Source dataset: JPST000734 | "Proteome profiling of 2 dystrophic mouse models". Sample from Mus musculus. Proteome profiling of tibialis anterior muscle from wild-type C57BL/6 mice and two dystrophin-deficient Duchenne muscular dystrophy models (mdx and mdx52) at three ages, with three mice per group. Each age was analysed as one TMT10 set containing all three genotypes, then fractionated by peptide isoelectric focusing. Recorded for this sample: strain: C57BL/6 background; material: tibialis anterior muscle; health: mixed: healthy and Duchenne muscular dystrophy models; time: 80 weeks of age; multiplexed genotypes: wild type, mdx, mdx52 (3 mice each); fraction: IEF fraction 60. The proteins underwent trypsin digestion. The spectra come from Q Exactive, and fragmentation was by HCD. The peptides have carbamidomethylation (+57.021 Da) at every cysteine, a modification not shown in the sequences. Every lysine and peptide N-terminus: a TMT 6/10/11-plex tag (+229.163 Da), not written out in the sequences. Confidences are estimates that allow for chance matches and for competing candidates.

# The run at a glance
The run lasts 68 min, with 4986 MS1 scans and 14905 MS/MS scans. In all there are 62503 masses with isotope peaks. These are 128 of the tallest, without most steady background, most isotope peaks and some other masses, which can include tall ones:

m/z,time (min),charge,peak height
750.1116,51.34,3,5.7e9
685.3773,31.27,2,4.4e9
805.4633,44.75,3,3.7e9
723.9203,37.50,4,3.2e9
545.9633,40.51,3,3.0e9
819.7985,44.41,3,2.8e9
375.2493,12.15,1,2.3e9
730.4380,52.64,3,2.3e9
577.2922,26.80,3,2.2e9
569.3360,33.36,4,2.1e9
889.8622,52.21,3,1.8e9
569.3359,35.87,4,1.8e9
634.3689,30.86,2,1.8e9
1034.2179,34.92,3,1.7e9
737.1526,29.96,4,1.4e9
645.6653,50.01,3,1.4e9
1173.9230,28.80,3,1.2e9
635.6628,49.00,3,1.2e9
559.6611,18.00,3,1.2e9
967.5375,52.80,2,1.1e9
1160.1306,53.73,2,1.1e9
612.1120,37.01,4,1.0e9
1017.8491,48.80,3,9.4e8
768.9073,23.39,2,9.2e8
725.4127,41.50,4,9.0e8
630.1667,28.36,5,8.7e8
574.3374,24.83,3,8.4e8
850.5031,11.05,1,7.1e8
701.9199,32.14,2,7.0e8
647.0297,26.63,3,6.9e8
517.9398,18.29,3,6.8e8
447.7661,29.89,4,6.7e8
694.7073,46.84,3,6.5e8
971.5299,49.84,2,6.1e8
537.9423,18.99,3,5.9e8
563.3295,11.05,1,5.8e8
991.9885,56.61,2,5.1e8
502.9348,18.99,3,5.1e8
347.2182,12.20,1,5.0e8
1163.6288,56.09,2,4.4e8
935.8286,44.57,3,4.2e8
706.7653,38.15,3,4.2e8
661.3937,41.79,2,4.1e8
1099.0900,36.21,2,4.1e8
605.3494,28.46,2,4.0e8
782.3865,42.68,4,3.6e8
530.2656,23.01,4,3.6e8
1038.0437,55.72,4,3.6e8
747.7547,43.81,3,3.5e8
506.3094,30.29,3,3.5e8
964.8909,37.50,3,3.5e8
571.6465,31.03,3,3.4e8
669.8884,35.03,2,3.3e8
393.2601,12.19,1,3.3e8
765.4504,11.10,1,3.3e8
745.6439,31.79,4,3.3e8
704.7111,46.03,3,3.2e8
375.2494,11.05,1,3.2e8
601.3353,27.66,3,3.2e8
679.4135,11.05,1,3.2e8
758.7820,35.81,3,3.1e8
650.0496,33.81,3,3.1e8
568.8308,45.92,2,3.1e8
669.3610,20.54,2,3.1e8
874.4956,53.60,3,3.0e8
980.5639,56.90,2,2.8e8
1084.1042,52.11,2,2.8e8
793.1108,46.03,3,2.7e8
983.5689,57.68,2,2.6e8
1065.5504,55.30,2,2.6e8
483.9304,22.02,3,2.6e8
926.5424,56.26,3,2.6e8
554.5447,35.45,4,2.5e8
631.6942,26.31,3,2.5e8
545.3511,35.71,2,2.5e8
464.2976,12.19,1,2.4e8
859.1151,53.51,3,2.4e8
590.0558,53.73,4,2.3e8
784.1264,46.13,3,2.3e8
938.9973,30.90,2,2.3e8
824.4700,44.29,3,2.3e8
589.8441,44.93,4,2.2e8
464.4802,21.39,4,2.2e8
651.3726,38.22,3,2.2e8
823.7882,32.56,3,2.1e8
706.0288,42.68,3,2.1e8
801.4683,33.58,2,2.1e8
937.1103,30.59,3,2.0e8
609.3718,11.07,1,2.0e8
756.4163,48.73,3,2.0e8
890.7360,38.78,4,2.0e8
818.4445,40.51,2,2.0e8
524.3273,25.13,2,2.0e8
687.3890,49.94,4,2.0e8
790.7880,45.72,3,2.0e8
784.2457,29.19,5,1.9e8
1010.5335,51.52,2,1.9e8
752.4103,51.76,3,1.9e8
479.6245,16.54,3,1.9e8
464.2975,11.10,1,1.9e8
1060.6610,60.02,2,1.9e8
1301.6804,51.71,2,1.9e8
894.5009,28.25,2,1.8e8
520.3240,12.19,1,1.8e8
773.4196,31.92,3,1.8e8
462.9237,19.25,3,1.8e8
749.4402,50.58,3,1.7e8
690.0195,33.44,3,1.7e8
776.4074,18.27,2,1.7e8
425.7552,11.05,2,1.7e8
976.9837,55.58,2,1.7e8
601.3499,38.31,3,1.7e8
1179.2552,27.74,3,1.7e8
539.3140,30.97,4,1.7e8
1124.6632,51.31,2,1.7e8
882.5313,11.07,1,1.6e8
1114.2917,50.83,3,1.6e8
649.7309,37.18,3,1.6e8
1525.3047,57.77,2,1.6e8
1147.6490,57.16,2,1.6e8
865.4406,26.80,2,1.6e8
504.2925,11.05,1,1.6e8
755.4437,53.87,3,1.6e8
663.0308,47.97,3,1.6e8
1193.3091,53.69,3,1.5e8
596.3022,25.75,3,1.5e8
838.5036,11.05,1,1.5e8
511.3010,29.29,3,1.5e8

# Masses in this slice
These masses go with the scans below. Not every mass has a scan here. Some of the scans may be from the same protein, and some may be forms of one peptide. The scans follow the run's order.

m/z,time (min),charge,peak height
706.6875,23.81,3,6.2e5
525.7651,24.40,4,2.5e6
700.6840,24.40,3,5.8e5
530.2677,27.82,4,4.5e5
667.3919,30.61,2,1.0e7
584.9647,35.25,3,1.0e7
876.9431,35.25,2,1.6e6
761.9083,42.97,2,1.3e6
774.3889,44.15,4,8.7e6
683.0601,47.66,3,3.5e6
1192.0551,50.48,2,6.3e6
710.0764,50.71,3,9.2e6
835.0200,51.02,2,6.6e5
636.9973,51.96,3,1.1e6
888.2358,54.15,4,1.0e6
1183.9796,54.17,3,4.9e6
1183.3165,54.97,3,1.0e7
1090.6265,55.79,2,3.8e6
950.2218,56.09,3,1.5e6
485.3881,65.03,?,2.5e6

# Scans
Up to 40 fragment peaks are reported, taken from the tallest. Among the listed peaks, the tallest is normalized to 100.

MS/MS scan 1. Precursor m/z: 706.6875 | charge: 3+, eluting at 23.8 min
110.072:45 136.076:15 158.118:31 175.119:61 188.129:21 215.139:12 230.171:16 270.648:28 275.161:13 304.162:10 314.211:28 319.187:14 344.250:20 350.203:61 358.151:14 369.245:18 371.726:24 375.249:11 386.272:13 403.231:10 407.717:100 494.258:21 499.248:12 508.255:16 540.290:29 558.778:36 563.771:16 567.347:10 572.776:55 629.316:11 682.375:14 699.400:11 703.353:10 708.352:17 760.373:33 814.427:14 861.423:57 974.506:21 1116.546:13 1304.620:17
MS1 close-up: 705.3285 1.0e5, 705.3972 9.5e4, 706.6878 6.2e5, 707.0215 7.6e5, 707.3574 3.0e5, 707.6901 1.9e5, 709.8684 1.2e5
Candidate: RPTDDGGSEITGYHVER
Estimated confidence: 99%
Protein: Titin (Ttn, A2ASS6)
Fragment matches:
* 110.072 = Imm-H
* 136.076 = Imm-Y
* 175.119 = y1
* 215.139 = internal IT
* 230.171 = whole tag
* 270.648 = y4++
* 304.162 = y2
* 350.203 = b4++
* 358.151 = internal GYH
* 386.272 = b1
* 403.231 = y3
* 407.717 = b5++
* 499.248 = b8-H2O++
* 508.255 = b8++
* 540.290 = y4
* 563.771 = b9-H2O++
* 567.347 = b3-NH3
* 572.776 = b9++
* 629.316 = b10++
* 682.375 = b4-NH3
* 699.400 = b4
* 703.353 = y5
* 708.352 = b12++
* 760.373 = y6
* 814.427 = b5
* 861.423 = y7
* 974.506 = y8
* 1304.620 = y12

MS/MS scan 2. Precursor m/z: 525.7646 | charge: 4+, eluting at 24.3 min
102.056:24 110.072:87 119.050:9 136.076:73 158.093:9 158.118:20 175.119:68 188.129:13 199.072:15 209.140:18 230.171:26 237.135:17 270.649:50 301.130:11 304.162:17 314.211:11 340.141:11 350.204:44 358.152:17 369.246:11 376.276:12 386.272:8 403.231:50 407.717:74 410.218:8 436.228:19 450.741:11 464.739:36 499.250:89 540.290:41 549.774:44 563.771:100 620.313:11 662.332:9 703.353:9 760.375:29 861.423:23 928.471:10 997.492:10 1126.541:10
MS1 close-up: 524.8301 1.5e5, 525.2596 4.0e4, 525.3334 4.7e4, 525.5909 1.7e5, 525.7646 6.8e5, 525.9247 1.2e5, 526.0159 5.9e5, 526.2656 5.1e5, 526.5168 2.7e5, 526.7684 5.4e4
Relative to scan 1, the neutral mass is about 18.01 Da lighter. The peaks in common include scan 1's y1, y2, y3, y4, y4++, y5, y6 and y7. Moved by the same mass, divided by the ion's charge: scan 1's b8++ to 499.250, b9++ to 563.771, b10++ to 620.313.
Candidate: RPTDDGGS(-18.01)EITGYHVER
Estimated confidence: 85%
Could also be: something else - 15%
Protein: Titin (Ttn, A2ASS6)
Fragment matches:
* 102.056 = Imm-E
* 110.072 = Imm-H
* 136.076 = Imm-Y
* 158.093 = y1-NH3
* 175.119 = y1
* 199.072 = internal S(-18.01)E
* 209.140 = internal HV-CO
* 230.171 = whole tag
* 237.135 = internal HV
* 270.649 = y4++
* 301.130 = internal YH
* 304.162 = y2
* 350.204 = b4++
* 358.152 = internal GYH
* 386.272 = b1
* 403.231 = y3
* 407.717 = b5++
* 436.228 = b6++
* 464.739 = b7++
* 499.250 = b8++
* 540.290 = y4
* 563.771 = b9++
* 620.313 = b10++
* 703.353 = y5
* 760.375 = y6
* 861.423 = y7
* 928.471 = b7
* 997.492 = b8
* 1126.541 = b9

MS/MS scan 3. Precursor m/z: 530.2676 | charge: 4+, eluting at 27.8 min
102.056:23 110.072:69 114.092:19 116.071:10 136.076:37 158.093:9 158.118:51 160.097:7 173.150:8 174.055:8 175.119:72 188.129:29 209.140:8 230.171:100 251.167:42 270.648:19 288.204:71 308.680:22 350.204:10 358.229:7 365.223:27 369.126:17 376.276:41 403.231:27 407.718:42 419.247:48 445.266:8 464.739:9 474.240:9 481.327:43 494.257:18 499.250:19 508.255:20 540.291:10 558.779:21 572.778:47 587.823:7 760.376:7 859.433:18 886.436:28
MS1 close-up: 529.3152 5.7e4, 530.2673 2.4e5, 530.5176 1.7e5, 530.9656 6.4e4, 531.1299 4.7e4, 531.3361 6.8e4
Same neutral mass as scan 1, in a different charge state, but 4 min later. Recurring here: that scan's b5++, b8++, b9++, y1, y3, y4, y4++ and y6.
Candidate: RPTDDGGSEITGYHVER
Estimated confidence: 99%
Protein: Titin (Ttn, A2ASS6)
Fragment matches:
* 102.056 = Imm-E
* 110.072 = Imm-H
* 136.076 = Imm-Y
* 158.093 = y1-NH3
* 175.119 = y1
* 230.171 = whole tag
* 270.648 = y4++
* 350.204 = b4++
* 403.231 = y3
* 407.718 = b5++
* 464.739 = b7++
* 499.250 = b8-H2O++
* 508.255 = b8++
* 540.291 = y4
* 572.778 = b9++
* 760.376 = y6

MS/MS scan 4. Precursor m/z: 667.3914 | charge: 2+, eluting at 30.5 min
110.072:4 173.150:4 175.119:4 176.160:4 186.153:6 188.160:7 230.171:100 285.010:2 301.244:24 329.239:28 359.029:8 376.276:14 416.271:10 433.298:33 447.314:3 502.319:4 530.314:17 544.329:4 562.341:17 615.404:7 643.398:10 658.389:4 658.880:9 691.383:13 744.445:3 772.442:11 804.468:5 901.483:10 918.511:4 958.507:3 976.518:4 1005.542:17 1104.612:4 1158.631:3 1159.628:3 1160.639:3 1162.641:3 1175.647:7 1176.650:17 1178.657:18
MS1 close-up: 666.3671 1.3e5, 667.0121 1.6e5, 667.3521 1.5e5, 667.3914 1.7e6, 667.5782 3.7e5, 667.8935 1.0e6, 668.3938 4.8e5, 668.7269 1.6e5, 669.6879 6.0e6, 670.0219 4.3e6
Candidate: VSNLEEGK
Estimated confidence: 99%
Protein: Titin (Ttn, A2ASS6)
Fragment matches:
* 230.171 = whole tag
* 301.244 = a1
* 329.239 = b1
* 376.276 = y1
* 416.271 = b2
* 433.298 = y2
* 502.319 = a3
* 530.314 = b3
* 544.329 = y3-H2O
* 562.341 = y3
* 615.404 = a4
* 643.398 = b4
* 658.389 = parent-H2O++
* 658.880 = parent-NH3++
* 691.383 = y4
* 744.445 = a5
* 772.442 = b5
* 804.468 = y5
* 901.483 = b6
* 918.511 = y6
* 958.507 = b7
* 1005.542 = y7

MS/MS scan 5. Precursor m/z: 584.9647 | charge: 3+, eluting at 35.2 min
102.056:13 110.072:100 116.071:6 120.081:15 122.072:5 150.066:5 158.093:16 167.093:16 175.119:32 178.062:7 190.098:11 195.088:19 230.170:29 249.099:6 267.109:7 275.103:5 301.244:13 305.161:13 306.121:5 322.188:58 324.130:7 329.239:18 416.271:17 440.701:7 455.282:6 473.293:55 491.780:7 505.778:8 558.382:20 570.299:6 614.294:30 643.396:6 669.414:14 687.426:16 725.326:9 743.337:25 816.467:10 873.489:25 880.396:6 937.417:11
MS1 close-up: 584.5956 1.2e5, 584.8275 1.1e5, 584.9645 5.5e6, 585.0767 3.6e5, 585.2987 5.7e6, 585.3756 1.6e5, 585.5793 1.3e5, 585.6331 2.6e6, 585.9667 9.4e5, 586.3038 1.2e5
Candidate: VSGLTEGHEYEFR
Estimated confidence: 99%
Protein: Titin (Ttn, A2ASS6)
Fragment matches:
* 102.056 = Imm-E
* 110.072 = Imm-H
* 120.081 = Imm-F
* 158.093 = y1-NH3
* 167.093 = internal GH-CO
* 175.119 = y1
* 195.088 = internal GH
* 230.170 = whole tag
* 249.099 = internal HE-H2O
* 267.109 = internal HE
* 301.244 = a1
* 305.161 = y2-NH3
* 306.121 = internal EGH-H2O
* 322.188 = y2
* 324.130 = internal EGH
* 329.239 = b1
* 416.271 = b2
* 440.701 = y6++
* 455.282 = b3-H2O
* 473.293 = b3
* 505.778 = b8++
* 570.299 = b9++
* 614.294 = y4
* 669.414 = b5-H2O
* 687.426 = b5
* 725.326 = y5-H2O
* 743.337 = y5
* 816.467 = b6
* 873.489 = b7
* 880.396 = y6
* 937.417 = y7

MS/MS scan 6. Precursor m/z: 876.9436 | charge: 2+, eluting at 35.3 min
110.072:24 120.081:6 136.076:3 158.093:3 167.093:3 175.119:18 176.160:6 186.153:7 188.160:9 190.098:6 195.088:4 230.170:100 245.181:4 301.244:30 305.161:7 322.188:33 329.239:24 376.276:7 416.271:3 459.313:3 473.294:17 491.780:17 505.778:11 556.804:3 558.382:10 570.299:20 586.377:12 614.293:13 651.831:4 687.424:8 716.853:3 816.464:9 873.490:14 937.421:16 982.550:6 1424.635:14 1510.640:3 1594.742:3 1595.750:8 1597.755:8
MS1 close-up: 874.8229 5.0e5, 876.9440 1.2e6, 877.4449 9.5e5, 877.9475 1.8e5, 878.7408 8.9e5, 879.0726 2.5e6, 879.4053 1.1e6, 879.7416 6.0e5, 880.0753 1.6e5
The same neutral mass as scan 5, at another charge and at about the same time. Recurring here: that scan's b6, b7, b8++, b9++, y1, y2, y4 and y7.
Candidate: VSGLTEGHEYEFR
Estimated confidence: 99%
Protein: Titin (Ttn, A2ASS6)
Fragment matches:
* 110.072 = Imm-H
* 120.081 = Imm-F
* 136.076 = Imm-Y
* 158.093 = y1-NH3
* 167.093 = internal GH-CO
* 175.119 = y1
* 195.088 = internal GH
* 230.170 = whole tag
* 301.244 = a1
* 305.161 = y2-NH3
* 322.188 = y2
* 329.239 = b1
* 416.271 = b2
* 473.294 = b3
* 505.778 = b8++
* 558.382 = a4
* 570.299 = b9++
* 586.377 = b4
* 614.293 = y4
* 651.831 = b10++
* 687.424 = b5
* 816.464 = b6
* 873.490 = b7
* 937.421 = y7
* 1424.635 = y12

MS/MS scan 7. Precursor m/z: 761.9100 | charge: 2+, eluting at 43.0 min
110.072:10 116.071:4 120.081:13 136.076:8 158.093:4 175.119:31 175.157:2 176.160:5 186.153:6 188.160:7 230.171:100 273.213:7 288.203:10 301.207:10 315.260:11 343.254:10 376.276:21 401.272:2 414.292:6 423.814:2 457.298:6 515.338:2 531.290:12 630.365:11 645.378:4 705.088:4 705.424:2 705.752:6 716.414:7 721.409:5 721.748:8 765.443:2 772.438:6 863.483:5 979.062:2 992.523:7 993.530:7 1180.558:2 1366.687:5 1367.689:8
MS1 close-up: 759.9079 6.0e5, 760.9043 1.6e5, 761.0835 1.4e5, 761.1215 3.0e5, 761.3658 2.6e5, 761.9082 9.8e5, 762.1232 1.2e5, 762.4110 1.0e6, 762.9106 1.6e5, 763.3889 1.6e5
Candidate: INTSAFELNER
Estimated confidence: 99%
Protein: Titin (Ttn, A2ASS6)
Fragment matches:
* 120.081 = Imm-F
* 158.093 = y1-NH3
* 175.119 = y1
* 230.171 = whole tag
* 315.260 = a1
* 343.254 = b1
* 457.298 = b2
* 531.290 = y4
* 645.378 = b4
* 716.414 = b5
* 863.483 = b6
* 992.523 = b7
* 993.530 = b7 iso1
* 1180.558 = y10

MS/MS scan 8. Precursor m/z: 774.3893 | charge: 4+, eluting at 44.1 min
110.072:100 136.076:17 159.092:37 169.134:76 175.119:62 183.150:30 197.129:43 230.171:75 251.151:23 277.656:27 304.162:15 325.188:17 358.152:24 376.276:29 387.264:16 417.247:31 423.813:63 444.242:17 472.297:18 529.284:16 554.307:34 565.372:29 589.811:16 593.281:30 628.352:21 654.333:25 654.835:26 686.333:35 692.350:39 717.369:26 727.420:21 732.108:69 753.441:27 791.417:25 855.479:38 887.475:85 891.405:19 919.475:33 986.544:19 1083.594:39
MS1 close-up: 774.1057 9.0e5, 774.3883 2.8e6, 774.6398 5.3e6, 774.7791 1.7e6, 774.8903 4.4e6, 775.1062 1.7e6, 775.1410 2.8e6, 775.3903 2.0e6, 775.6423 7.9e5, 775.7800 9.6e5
Candidate: ESM(+15.99)VVQWHEPINN(+0.98)GGSPVIGYHLER
Estimated confidence: 65%
Could also be: ESM(+15.99)VVQWHEPIN(+0.98)NGGSPVIGYHLER - 20%
Protein: Titin (Ttn, A2ASS6)
Fragment matches, taking the likeliest candidate:
* 110.072 = Imm-H
* 136.076 = Imm-Y
* 159.092 = Imm-W
* 169.134 = internal PV-CO
* 175.119 = y1
* 197.129 = internal PV
* 230.171 = whole tag
* 251.151 = internal HL
* 277.656 = y4++
* 304.162 = y2
* 325.188 = internal PIN
* 358.152 = internal GYH
* 417.247 = y3
* 444.242 = y7++
* 529.284 = b3-CH4SO
* 554.307 = y4
* 593.281 = b3
* 628.352 = b4-CH4SO
* 686.333 = b9++
* 692.350 = b4
* 717.369 = y5
* 727.420 = b5-CH4SO
* 791.417 = b5
* 855.479 = b6-CH4SO
* 887.475 = y7
* 919.475 = b6
* 986.544 = y8
* 1083.594 = y9

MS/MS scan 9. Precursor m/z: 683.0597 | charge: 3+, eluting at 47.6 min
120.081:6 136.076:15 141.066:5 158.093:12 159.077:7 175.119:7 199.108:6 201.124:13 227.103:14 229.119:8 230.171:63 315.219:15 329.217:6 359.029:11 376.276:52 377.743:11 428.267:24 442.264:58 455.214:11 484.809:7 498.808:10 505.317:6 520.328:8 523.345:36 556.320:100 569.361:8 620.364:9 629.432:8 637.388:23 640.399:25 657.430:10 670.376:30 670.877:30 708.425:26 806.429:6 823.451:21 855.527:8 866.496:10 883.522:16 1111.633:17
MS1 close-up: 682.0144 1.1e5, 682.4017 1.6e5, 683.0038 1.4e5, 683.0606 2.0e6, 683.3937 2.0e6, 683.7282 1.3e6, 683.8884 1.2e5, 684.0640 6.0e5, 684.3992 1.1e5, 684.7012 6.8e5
Candidate: RLSAPELDIDANFK
Estimated confidence: 99%
Protein: Titin (Ttn, A2ASS6)
Fragment matches:
* 120.081 = Imm-F
* 141.066 = internal SA-H2O
* 159.077 = internal SA
* 199.108 = internal PE-CO
* 201.124 = internal LS
* 227.103 = internal PE
* 229.119 = internal LD
* 230.171 = whole tag
* 329.217 = b4++
* 376.276 = y1
* 377.743 = b5++
* 442.264 = b6++
* 455.214 = internal PELD
* 498.808 = b7++
* 523.345 = y2
* 556.320 = b8++
* 569.361 = b3-NH3
* 620.364 = y3-NH3
* 629.432 = a4
* 637.388 = y3
* 640.399 = b4-NH3
* 657.430 = b4
* 670.376 = b10++
* 670.877 = b10++ iso1
* 708.425 = y4
* 806.429 = y5-NH3
* 823.451 = y5
* 855.527 = a6
* 866.496 = b6-NH3
* 883.522 = b6
* 1111.633 = b8

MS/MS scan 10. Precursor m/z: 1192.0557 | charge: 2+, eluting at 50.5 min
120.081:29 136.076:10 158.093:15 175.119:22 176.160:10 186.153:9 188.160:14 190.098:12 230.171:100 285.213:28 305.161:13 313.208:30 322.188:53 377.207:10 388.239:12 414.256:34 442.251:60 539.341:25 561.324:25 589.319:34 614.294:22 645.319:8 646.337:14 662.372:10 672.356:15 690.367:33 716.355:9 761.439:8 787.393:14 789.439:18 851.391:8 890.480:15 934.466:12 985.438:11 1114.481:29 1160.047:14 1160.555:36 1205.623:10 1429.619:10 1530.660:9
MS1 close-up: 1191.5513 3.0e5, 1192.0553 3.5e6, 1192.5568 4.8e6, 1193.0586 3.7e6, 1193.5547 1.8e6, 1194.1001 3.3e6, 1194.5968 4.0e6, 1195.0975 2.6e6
Candidate: M(+15.99)EFTVTSLDENQEYEFR
Estimated confidence: 99%
Protein: Titin (Ttn, A2ASS6)
Fragment matches:
* 120.081 = Imm-F
* 136.076 = Imm-Y
* 158.093 = y1-NH3
* 175.119 = y1
* 230.171 = whole tag
* 305.161 = y2-NH3
* 322.188 = y2
* 377.207 = b1
* 442.251 = b2-CH4SO
* 589.319 = b3-CH4SO
* 614.294 = y4
* 690.367 = b4-CH4SO
* 789.439 = b5-CH4SO
* 890.480 = b6-CH4SO
* 985.438 = y7
* 1114.481 = y8
* 1160.047 = parent-CH4SO++
* 1160.555 = parent-CH4SO++ iso1
* 1205.623 = b9-CH4SO
* 1429.619 = y11
* 1530.660 = y12

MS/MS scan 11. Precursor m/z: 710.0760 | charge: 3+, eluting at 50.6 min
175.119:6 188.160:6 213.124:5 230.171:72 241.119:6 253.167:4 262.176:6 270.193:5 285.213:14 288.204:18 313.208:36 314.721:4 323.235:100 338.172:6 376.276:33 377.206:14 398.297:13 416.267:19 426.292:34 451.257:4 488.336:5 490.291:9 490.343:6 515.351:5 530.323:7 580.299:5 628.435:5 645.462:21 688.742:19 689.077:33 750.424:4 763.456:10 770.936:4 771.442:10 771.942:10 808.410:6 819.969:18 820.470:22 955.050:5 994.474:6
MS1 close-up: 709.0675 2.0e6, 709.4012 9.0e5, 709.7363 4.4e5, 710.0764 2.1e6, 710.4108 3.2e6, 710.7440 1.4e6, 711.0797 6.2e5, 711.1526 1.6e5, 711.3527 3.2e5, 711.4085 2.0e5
Candidate: M(+15.99)LPPE(+14.02)IELDADLRK
Estimated confidence: 45%
Could also be: M(+15.99)LPPEIE(+14.02)LDADLRK - 45%; something else - 10%
Protein: Titin (Ttn, A2ASS6)
Fragment matches, taking the likeliest candidate:
* 230.171 = whole tag
* 314.721 = y3-NH3++
* 323.235 = y3++
* 338.172 = internal PPE(+14.02)
* 376.276 = y1
* 377.206 = b1
* 416.267 = y5++
* 426.292 = b2-CH4SO
* 451.257 = internal LPPE(+14.02)
* 490.291 = b2
* 515.351 = y2-NH3
* 530.323 = y7++
* 580.299 = internal PPE(+14.02)IE
* 628.435 = y3-NH3
* 645.462 = y3
* 688.742 = parent-CH4SO+++
* 689.077 = parent-CH4SO+++ iso1
* 763.456 = b5-CH4SO
* 771.442 = y11++
* 771.942 = y11++ iso1
* 819.969 = y12++
* 820.470 = y12++ iso1

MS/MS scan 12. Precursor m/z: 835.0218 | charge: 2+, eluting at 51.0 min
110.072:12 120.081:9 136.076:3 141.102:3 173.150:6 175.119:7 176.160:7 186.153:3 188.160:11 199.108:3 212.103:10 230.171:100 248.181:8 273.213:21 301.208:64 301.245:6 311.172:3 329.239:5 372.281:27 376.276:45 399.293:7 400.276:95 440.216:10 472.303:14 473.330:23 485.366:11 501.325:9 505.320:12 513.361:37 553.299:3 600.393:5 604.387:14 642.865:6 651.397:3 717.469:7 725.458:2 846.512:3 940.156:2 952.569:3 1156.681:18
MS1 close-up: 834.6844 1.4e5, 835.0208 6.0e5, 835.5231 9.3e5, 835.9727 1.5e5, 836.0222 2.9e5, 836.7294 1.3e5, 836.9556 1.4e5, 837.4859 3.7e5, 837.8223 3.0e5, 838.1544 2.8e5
Candidate: AVIPNVEIVEK
Estimated confidence: 99%
Protein: Titin (Ttn, A2ASS6)
Fragment matches:
* 212.103 = internal PN
* 230.171 = whole tag
* 273.213 = a1
* 301.208 = b1
* 311.172 = internal PNV
* 372.281 = a2
* 376.276 = y1
* 400.276 = b2
* 440.216 = internal PNVE
* 485.366 = a3
* 505.320 = y2
* 513.361 = b3
* 553.299 = internal PNVEI
* 604.387 = y3
* 717.469 = y4
* 846.512 = y5
* 952.569 = b7
* 1156.681 = y8

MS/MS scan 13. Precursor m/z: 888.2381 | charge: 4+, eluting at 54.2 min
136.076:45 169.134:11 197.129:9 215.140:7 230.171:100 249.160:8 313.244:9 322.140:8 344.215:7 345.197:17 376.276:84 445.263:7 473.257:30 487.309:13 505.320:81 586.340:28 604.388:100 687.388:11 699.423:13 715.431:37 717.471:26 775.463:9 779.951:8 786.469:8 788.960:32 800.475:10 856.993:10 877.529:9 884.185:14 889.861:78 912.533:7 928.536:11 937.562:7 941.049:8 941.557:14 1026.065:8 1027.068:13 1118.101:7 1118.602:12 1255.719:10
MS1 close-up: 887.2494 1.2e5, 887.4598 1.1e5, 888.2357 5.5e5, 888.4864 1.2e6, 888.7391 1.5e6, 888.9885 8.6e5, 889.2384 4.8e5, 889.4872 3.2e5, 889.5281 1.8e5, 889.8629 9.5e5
Candidate: NEITLQW(+3.99)TKPVYDGGSM(+15.99)ITGYIVEK
Estimated confidence: 85%
Could also be: something else - 15%
Protein: Titin (Ttn, A2ASS6)
Fragment matches:
* 136.076 = Imm-Y
* 169.134 = internal PV-CO
* 197.129 = internal PV
* 215.140 = internal IT
* 230.171 = whole tag
* 322.140 = internal TGY
* 344.215 = b1
* 376.276 = y1
* 445.263 = a2
* 473.257 = b2
* 487.309 = y2-H2O
* 505.320 = y2
* 586.340 = b3
* 604.388 = y3
* 687.388 = b4
* 717.471 = y4
* 779.951 = b9-H2O++
* 788.960 = b9++
* 800.475 = b5
* 928.536 = b6
* 937.562 = y6
* 1026.065 = b13++
* 1118.602 = b7

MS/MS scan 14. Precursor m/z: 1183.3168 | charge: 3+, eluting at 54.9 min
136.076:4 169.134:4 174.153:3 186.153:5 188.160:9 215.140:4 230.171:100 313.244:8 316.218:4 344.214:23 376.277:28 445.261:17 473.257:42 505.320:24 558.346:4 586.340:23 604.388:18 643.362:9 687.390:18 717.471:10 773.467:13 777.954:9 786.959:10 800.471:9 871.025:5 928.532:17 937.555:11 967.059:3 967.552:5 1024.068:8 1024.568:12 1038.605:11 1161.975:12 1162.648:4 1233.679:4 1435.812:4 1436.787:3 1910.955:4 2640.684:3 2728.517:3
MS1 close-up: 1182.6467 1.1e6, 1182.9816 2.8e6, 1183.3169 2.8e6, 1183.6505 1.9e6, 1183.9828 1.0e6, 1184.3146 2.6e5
Candidate: NEITLQWTKPVYDGGSM(+15.99)ITGYIVEK picked at isotope +2
Estimated confidence: 98%
Protein: Titin (Ttn, A2ASS6)
Fragment matches:
* 136.076 = Imm-Y
* 215.140 = internal IT
* 230.171 = whole tag
* 316.218 = a1
* 344.214 = b1
* 376.277 = y1
* 445.261 = a2
* 473.257 = b2
* 505.320 = y2
* 558.346 = a3
* 586.340 = b3
* 604.388 = y3
* 687.390 = b4
* 717.471 = y4
* 777.954 = b9-H2O++
* 786.959 = b9++
* 800.471 = b5
* 928.532 = b6
* 937.555 = y6
* 1024.068 = b13++
* 1024.568 = b13++ iso1
* 1038.605 = y7

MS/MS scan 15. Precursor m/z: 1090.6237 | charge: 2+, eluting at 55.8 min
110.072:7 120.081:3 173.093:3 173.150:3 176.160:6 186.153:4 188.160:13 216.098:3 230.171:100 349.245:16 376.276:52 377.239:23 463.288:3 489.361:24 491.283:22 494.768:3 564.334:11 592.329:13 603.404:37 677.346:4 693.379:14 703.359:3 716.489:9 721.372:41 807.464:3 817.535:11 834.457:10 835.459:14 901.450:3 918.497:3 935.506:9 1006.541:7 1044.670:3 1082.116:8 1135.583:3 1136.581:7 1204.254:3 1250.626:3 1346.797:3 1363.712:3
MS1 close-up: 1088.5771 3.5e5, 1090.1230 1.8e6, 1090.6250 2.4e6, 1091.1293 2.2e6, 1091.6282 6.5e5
Candidate: FNTEITAENLTINLK picked at isotope +1
Estimated confidence: 70%
Could also be: FNTEITAEN(+0.98)LTINLK - 15%; something else - 15%
Protein: Titin (Ttn, A2ASS6)
Fragment matches, taking the likeliest candidate:
* 120.081 = Imm-F
* 173.093 = internal TA
* 216.098 = internal NT
* 230.171 = whole tag
* 349.245 = a1
* 376.276 = y1
* 377.239 = b1
* 463.288 = a2
* 489.361 = y2
* 491.283 = b2
* 564.334 = a3
* 592.329 = b3
* 603.404 = y3
* 693.379 = a4
* 703.359 = b4-H2O
* 716.489 = y4
* 721.372 = b4
* 817.535 = y5
* 834.457 = b5
* 835.459 = b5 iso1
* 935.506 = b6
* 1006.541 = b7
* 1044.670 = y7
* 1135.583 = b8
* 1136.581 = b8 iso1

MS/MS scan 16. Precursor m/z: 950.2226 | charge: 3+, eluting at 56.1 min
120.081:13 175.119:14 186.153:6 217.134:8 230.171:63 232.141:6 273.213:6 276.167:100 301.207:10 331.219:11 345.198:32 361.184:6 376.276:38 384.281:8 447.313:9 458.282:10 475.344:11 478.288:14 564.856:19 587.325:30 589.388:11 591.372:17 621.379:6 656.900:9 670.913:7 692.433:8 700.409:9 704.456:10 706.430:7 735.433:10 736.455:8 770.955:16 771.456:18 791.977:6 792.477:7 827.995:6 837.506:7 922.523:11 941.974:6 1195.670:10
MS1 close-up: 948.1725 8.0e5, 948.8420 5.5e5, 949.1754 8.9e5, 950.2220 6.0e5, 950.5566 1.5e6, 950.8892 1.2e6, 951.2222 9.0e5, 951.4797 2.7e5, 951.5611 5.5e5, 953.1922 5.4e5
Candidate: DIEIKPSVELPFNTFNVKA
Estimated confidence: 99%
Protein: Titin (Ttn, A2ASS6)
Fragment matches:
* 120.081 = Imm-F
* 230.171 = whole tag
* 345.198 = b1
* 447.313 = y2
* 458.282 = b2
* 587.325 = b3
* 621.379 = b7++
* 670.913 = b8++
* 700.409 = b4
* 735.433 = b9++
* 791.977 = b10++
* 792.477 = b10++ iso1

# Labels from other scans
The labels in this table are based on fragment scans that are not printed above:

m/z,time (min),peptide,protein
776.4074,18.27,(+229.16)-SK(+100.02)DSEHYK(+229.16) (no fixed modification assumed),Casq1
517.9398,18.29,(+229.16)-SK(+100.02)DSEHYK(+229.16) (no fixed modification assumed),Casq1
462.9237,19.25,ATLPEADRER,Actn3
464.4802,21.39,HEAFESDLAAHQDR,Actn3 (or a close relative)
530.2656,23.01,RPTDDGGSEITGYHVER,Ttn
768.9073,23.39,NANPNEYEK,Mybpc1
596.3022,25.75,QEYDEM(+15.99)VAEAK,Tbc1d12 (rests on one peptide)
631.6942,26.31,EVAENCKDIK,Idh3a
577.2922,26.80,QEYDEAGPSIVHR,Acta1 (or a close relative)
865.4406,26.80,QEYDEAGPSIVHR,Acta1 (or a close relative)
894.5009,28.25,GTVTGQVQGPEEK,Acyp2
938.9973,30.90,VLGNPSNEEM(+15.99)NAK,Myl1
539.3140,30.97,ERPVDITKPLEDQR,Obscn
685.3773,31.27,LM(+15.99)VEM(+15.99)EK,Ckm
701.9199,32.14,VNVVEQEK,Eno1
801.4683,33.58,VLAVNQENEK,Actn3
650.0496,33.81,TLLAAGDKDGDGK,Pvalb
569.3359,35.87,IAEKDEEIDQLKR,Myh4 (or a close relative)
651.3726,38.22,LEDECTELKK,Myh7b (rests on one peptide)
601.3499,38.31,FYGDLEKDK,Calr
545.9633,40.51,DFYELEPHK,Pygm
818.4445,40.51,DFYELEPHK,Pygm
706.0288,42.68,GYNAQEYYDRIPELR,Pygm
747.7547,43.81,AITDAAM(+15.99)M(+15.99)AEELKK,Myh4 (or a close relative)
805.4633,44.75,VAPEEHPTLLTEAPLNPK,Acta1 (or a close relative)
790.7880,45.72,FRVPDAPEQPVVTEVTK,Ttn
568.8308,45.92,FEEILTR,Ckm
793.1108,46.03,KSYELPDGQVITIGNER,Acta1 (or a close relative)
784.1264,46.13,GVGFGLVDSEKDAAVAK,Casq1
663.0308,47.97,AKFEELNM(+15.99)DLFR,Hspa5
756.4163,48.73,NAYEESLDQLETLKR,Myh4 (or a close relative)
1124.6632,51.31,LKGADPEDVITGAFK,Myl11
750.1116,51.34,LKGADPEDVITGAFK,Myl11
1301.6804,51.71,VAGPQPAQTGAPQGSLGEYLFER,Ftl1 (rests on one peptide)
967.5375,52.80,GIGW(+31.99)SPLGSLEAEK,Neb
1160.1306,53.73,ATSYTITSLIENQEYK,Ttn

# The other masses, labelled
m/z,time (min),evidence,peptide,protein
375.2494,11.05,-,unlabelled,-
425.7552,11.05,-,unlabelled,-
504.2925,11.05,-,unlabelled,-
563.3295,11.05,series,"likely a PEG-type polymer or detergent, one of a series with steps of C2H4O",-
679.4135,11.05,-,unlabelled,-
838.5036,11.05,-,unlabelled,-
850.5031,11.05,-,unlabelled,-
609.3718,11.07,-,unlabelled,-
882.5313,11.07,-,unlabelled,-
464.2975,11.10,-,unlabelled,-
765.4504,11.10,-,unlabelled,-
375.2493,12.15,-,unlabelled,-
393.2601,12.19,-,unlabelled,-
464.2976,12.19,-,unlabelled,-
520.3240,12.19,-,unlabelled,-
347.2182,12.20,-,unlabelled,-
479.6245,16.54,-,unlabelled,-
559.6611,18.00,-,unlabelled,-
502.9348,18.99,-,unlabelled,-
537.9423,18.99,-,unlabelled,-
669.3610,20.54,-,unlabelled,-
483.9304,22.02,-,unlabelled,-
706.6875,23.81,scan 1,RPTDDGGSEITGYHVER,Ttn
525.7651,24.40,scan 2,RPTDDGGS(-18.01)EITGYHVER,Ttn
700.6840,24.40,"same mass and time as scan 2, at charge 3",RPTDDGGS(-18.01)EITGYHVER,Ttn
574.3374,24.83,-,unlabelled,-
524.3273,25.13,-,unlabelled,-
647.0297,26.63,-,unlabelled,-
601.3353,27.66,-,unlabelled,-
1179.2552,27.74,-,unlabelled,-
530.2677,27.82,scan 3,RPTDDGGSEITGYHVER,Ttn
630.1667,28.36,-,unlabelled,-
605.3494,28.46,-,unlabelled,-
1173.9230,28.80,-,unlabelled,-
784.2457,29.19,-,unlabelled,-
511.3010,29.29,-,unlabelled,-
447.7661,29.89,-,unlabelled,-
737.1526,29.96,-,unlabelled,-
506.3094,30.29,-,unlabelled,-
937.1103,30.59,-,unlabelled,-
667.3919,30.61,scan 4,VSNLEEGK,Ttn
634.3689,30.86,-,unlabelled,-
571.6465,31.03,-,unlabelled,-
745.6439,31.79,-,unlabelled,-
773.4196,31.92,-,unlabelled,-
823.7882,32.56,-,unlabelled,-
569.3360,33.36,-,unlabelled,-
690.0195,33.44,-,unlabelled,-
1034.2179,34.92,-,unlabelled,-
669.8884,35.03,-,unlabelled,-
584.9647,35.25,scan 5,VSGLTEGHEYEFR,Ttn
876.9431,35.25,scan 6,VSGLTEGHEYEFR,Ttn
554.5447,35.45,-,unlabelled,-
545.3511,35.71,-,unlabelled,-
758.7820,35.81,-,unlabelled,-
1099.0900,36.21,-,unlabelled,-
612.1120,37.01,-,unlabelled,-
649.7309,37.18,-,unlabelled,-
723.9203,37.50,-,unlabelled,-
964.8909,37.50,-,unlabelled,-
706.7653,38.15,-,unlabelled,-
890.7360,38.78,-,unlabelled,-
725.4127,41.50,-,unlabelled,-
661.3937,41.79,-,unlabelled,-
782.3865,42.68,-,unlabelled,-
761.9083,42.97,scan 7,INTSAFELNER,Ttn
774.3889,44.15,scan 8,ESM(+15.99)VVQWHEPINN(+0.98)GGSPVIGYHLER (uncertain),Ttn
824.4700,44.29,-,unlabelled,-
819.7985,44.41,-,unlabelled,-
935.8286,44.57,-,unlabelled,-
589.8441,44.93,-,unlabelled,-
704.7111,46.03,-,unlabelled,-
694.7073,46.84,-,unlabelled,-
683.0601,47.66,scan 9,RLSAPELDIDANFK,Ttn
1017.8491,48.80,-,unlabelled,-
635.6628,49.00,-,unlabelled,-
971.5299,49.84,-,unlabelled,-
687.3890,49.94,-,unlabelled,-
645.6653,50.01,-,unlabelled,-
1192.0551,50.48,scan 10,M(+15.99)EFTVTSLDENQEYEFR,Ttn
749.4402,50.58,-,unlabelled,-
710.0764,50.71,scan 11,M(+15.99)LPPE(+14.02)IELDADLRK (site uncertain),Ttn
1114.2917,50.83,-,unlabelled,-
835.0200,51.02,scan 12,AVIPNVEIVEK,Ttn
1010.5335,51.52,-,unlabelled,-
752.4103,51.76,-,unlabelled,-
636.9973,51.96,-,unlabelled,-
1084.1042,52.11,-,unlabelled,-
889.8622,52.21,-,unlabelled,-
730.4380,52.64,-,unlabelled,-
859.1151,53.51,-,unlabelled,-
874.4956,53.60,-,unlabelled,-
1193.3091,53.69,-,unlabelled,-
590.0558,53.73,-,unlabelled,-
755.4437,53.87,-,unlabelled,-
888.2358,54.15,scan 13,NEITLQW(+3.99)TKPVYDGGSM(+15.99)ITGYIVEK,Ttn
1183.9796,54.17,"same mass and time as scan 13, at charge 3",NEITLQW(+3.99)TKPVYDGGSM(+15.99)ITGYIVEK,Ttn
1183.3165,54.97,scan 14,NEITLQWTKPVYDGGSM(+15.99)ITGYIVEK picked at isotope +2,Ttn
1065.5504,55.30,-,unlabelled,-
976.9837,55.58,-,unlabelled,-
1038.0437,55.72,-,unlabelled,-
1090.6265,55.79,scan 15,FNTEITAENLTINLK picked at isotope +1 (uncertain),Ttn
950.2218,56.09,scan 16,DIEIKPSVELPFNTFNVKA,Ttn
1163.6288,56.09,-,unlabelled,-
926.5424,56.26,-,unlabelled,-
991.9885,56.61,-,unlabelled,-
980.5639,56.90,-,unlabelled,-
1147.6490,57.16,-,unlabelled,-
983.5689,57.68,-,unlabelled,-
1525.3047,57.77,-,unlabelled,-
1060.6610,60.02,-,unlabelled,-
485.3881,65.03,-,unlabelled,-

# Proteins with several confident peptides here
- Scans 1, 2, 3, 4, 5, 6, 7, 8, 9, 10, 11, 12, 13, 14, 15 and 16: 12 peptides of Titin (Ttn, A2ASS6). These scans cover residues 20349-20365, 21636-21643, 22383-22399, 22549-22559, 23505-23517, 23644-23657, 25226-25250, 25324-25348, 27179-27197, 28312-28326, 30140-30153 and 33125-33135 of its 35213 residues.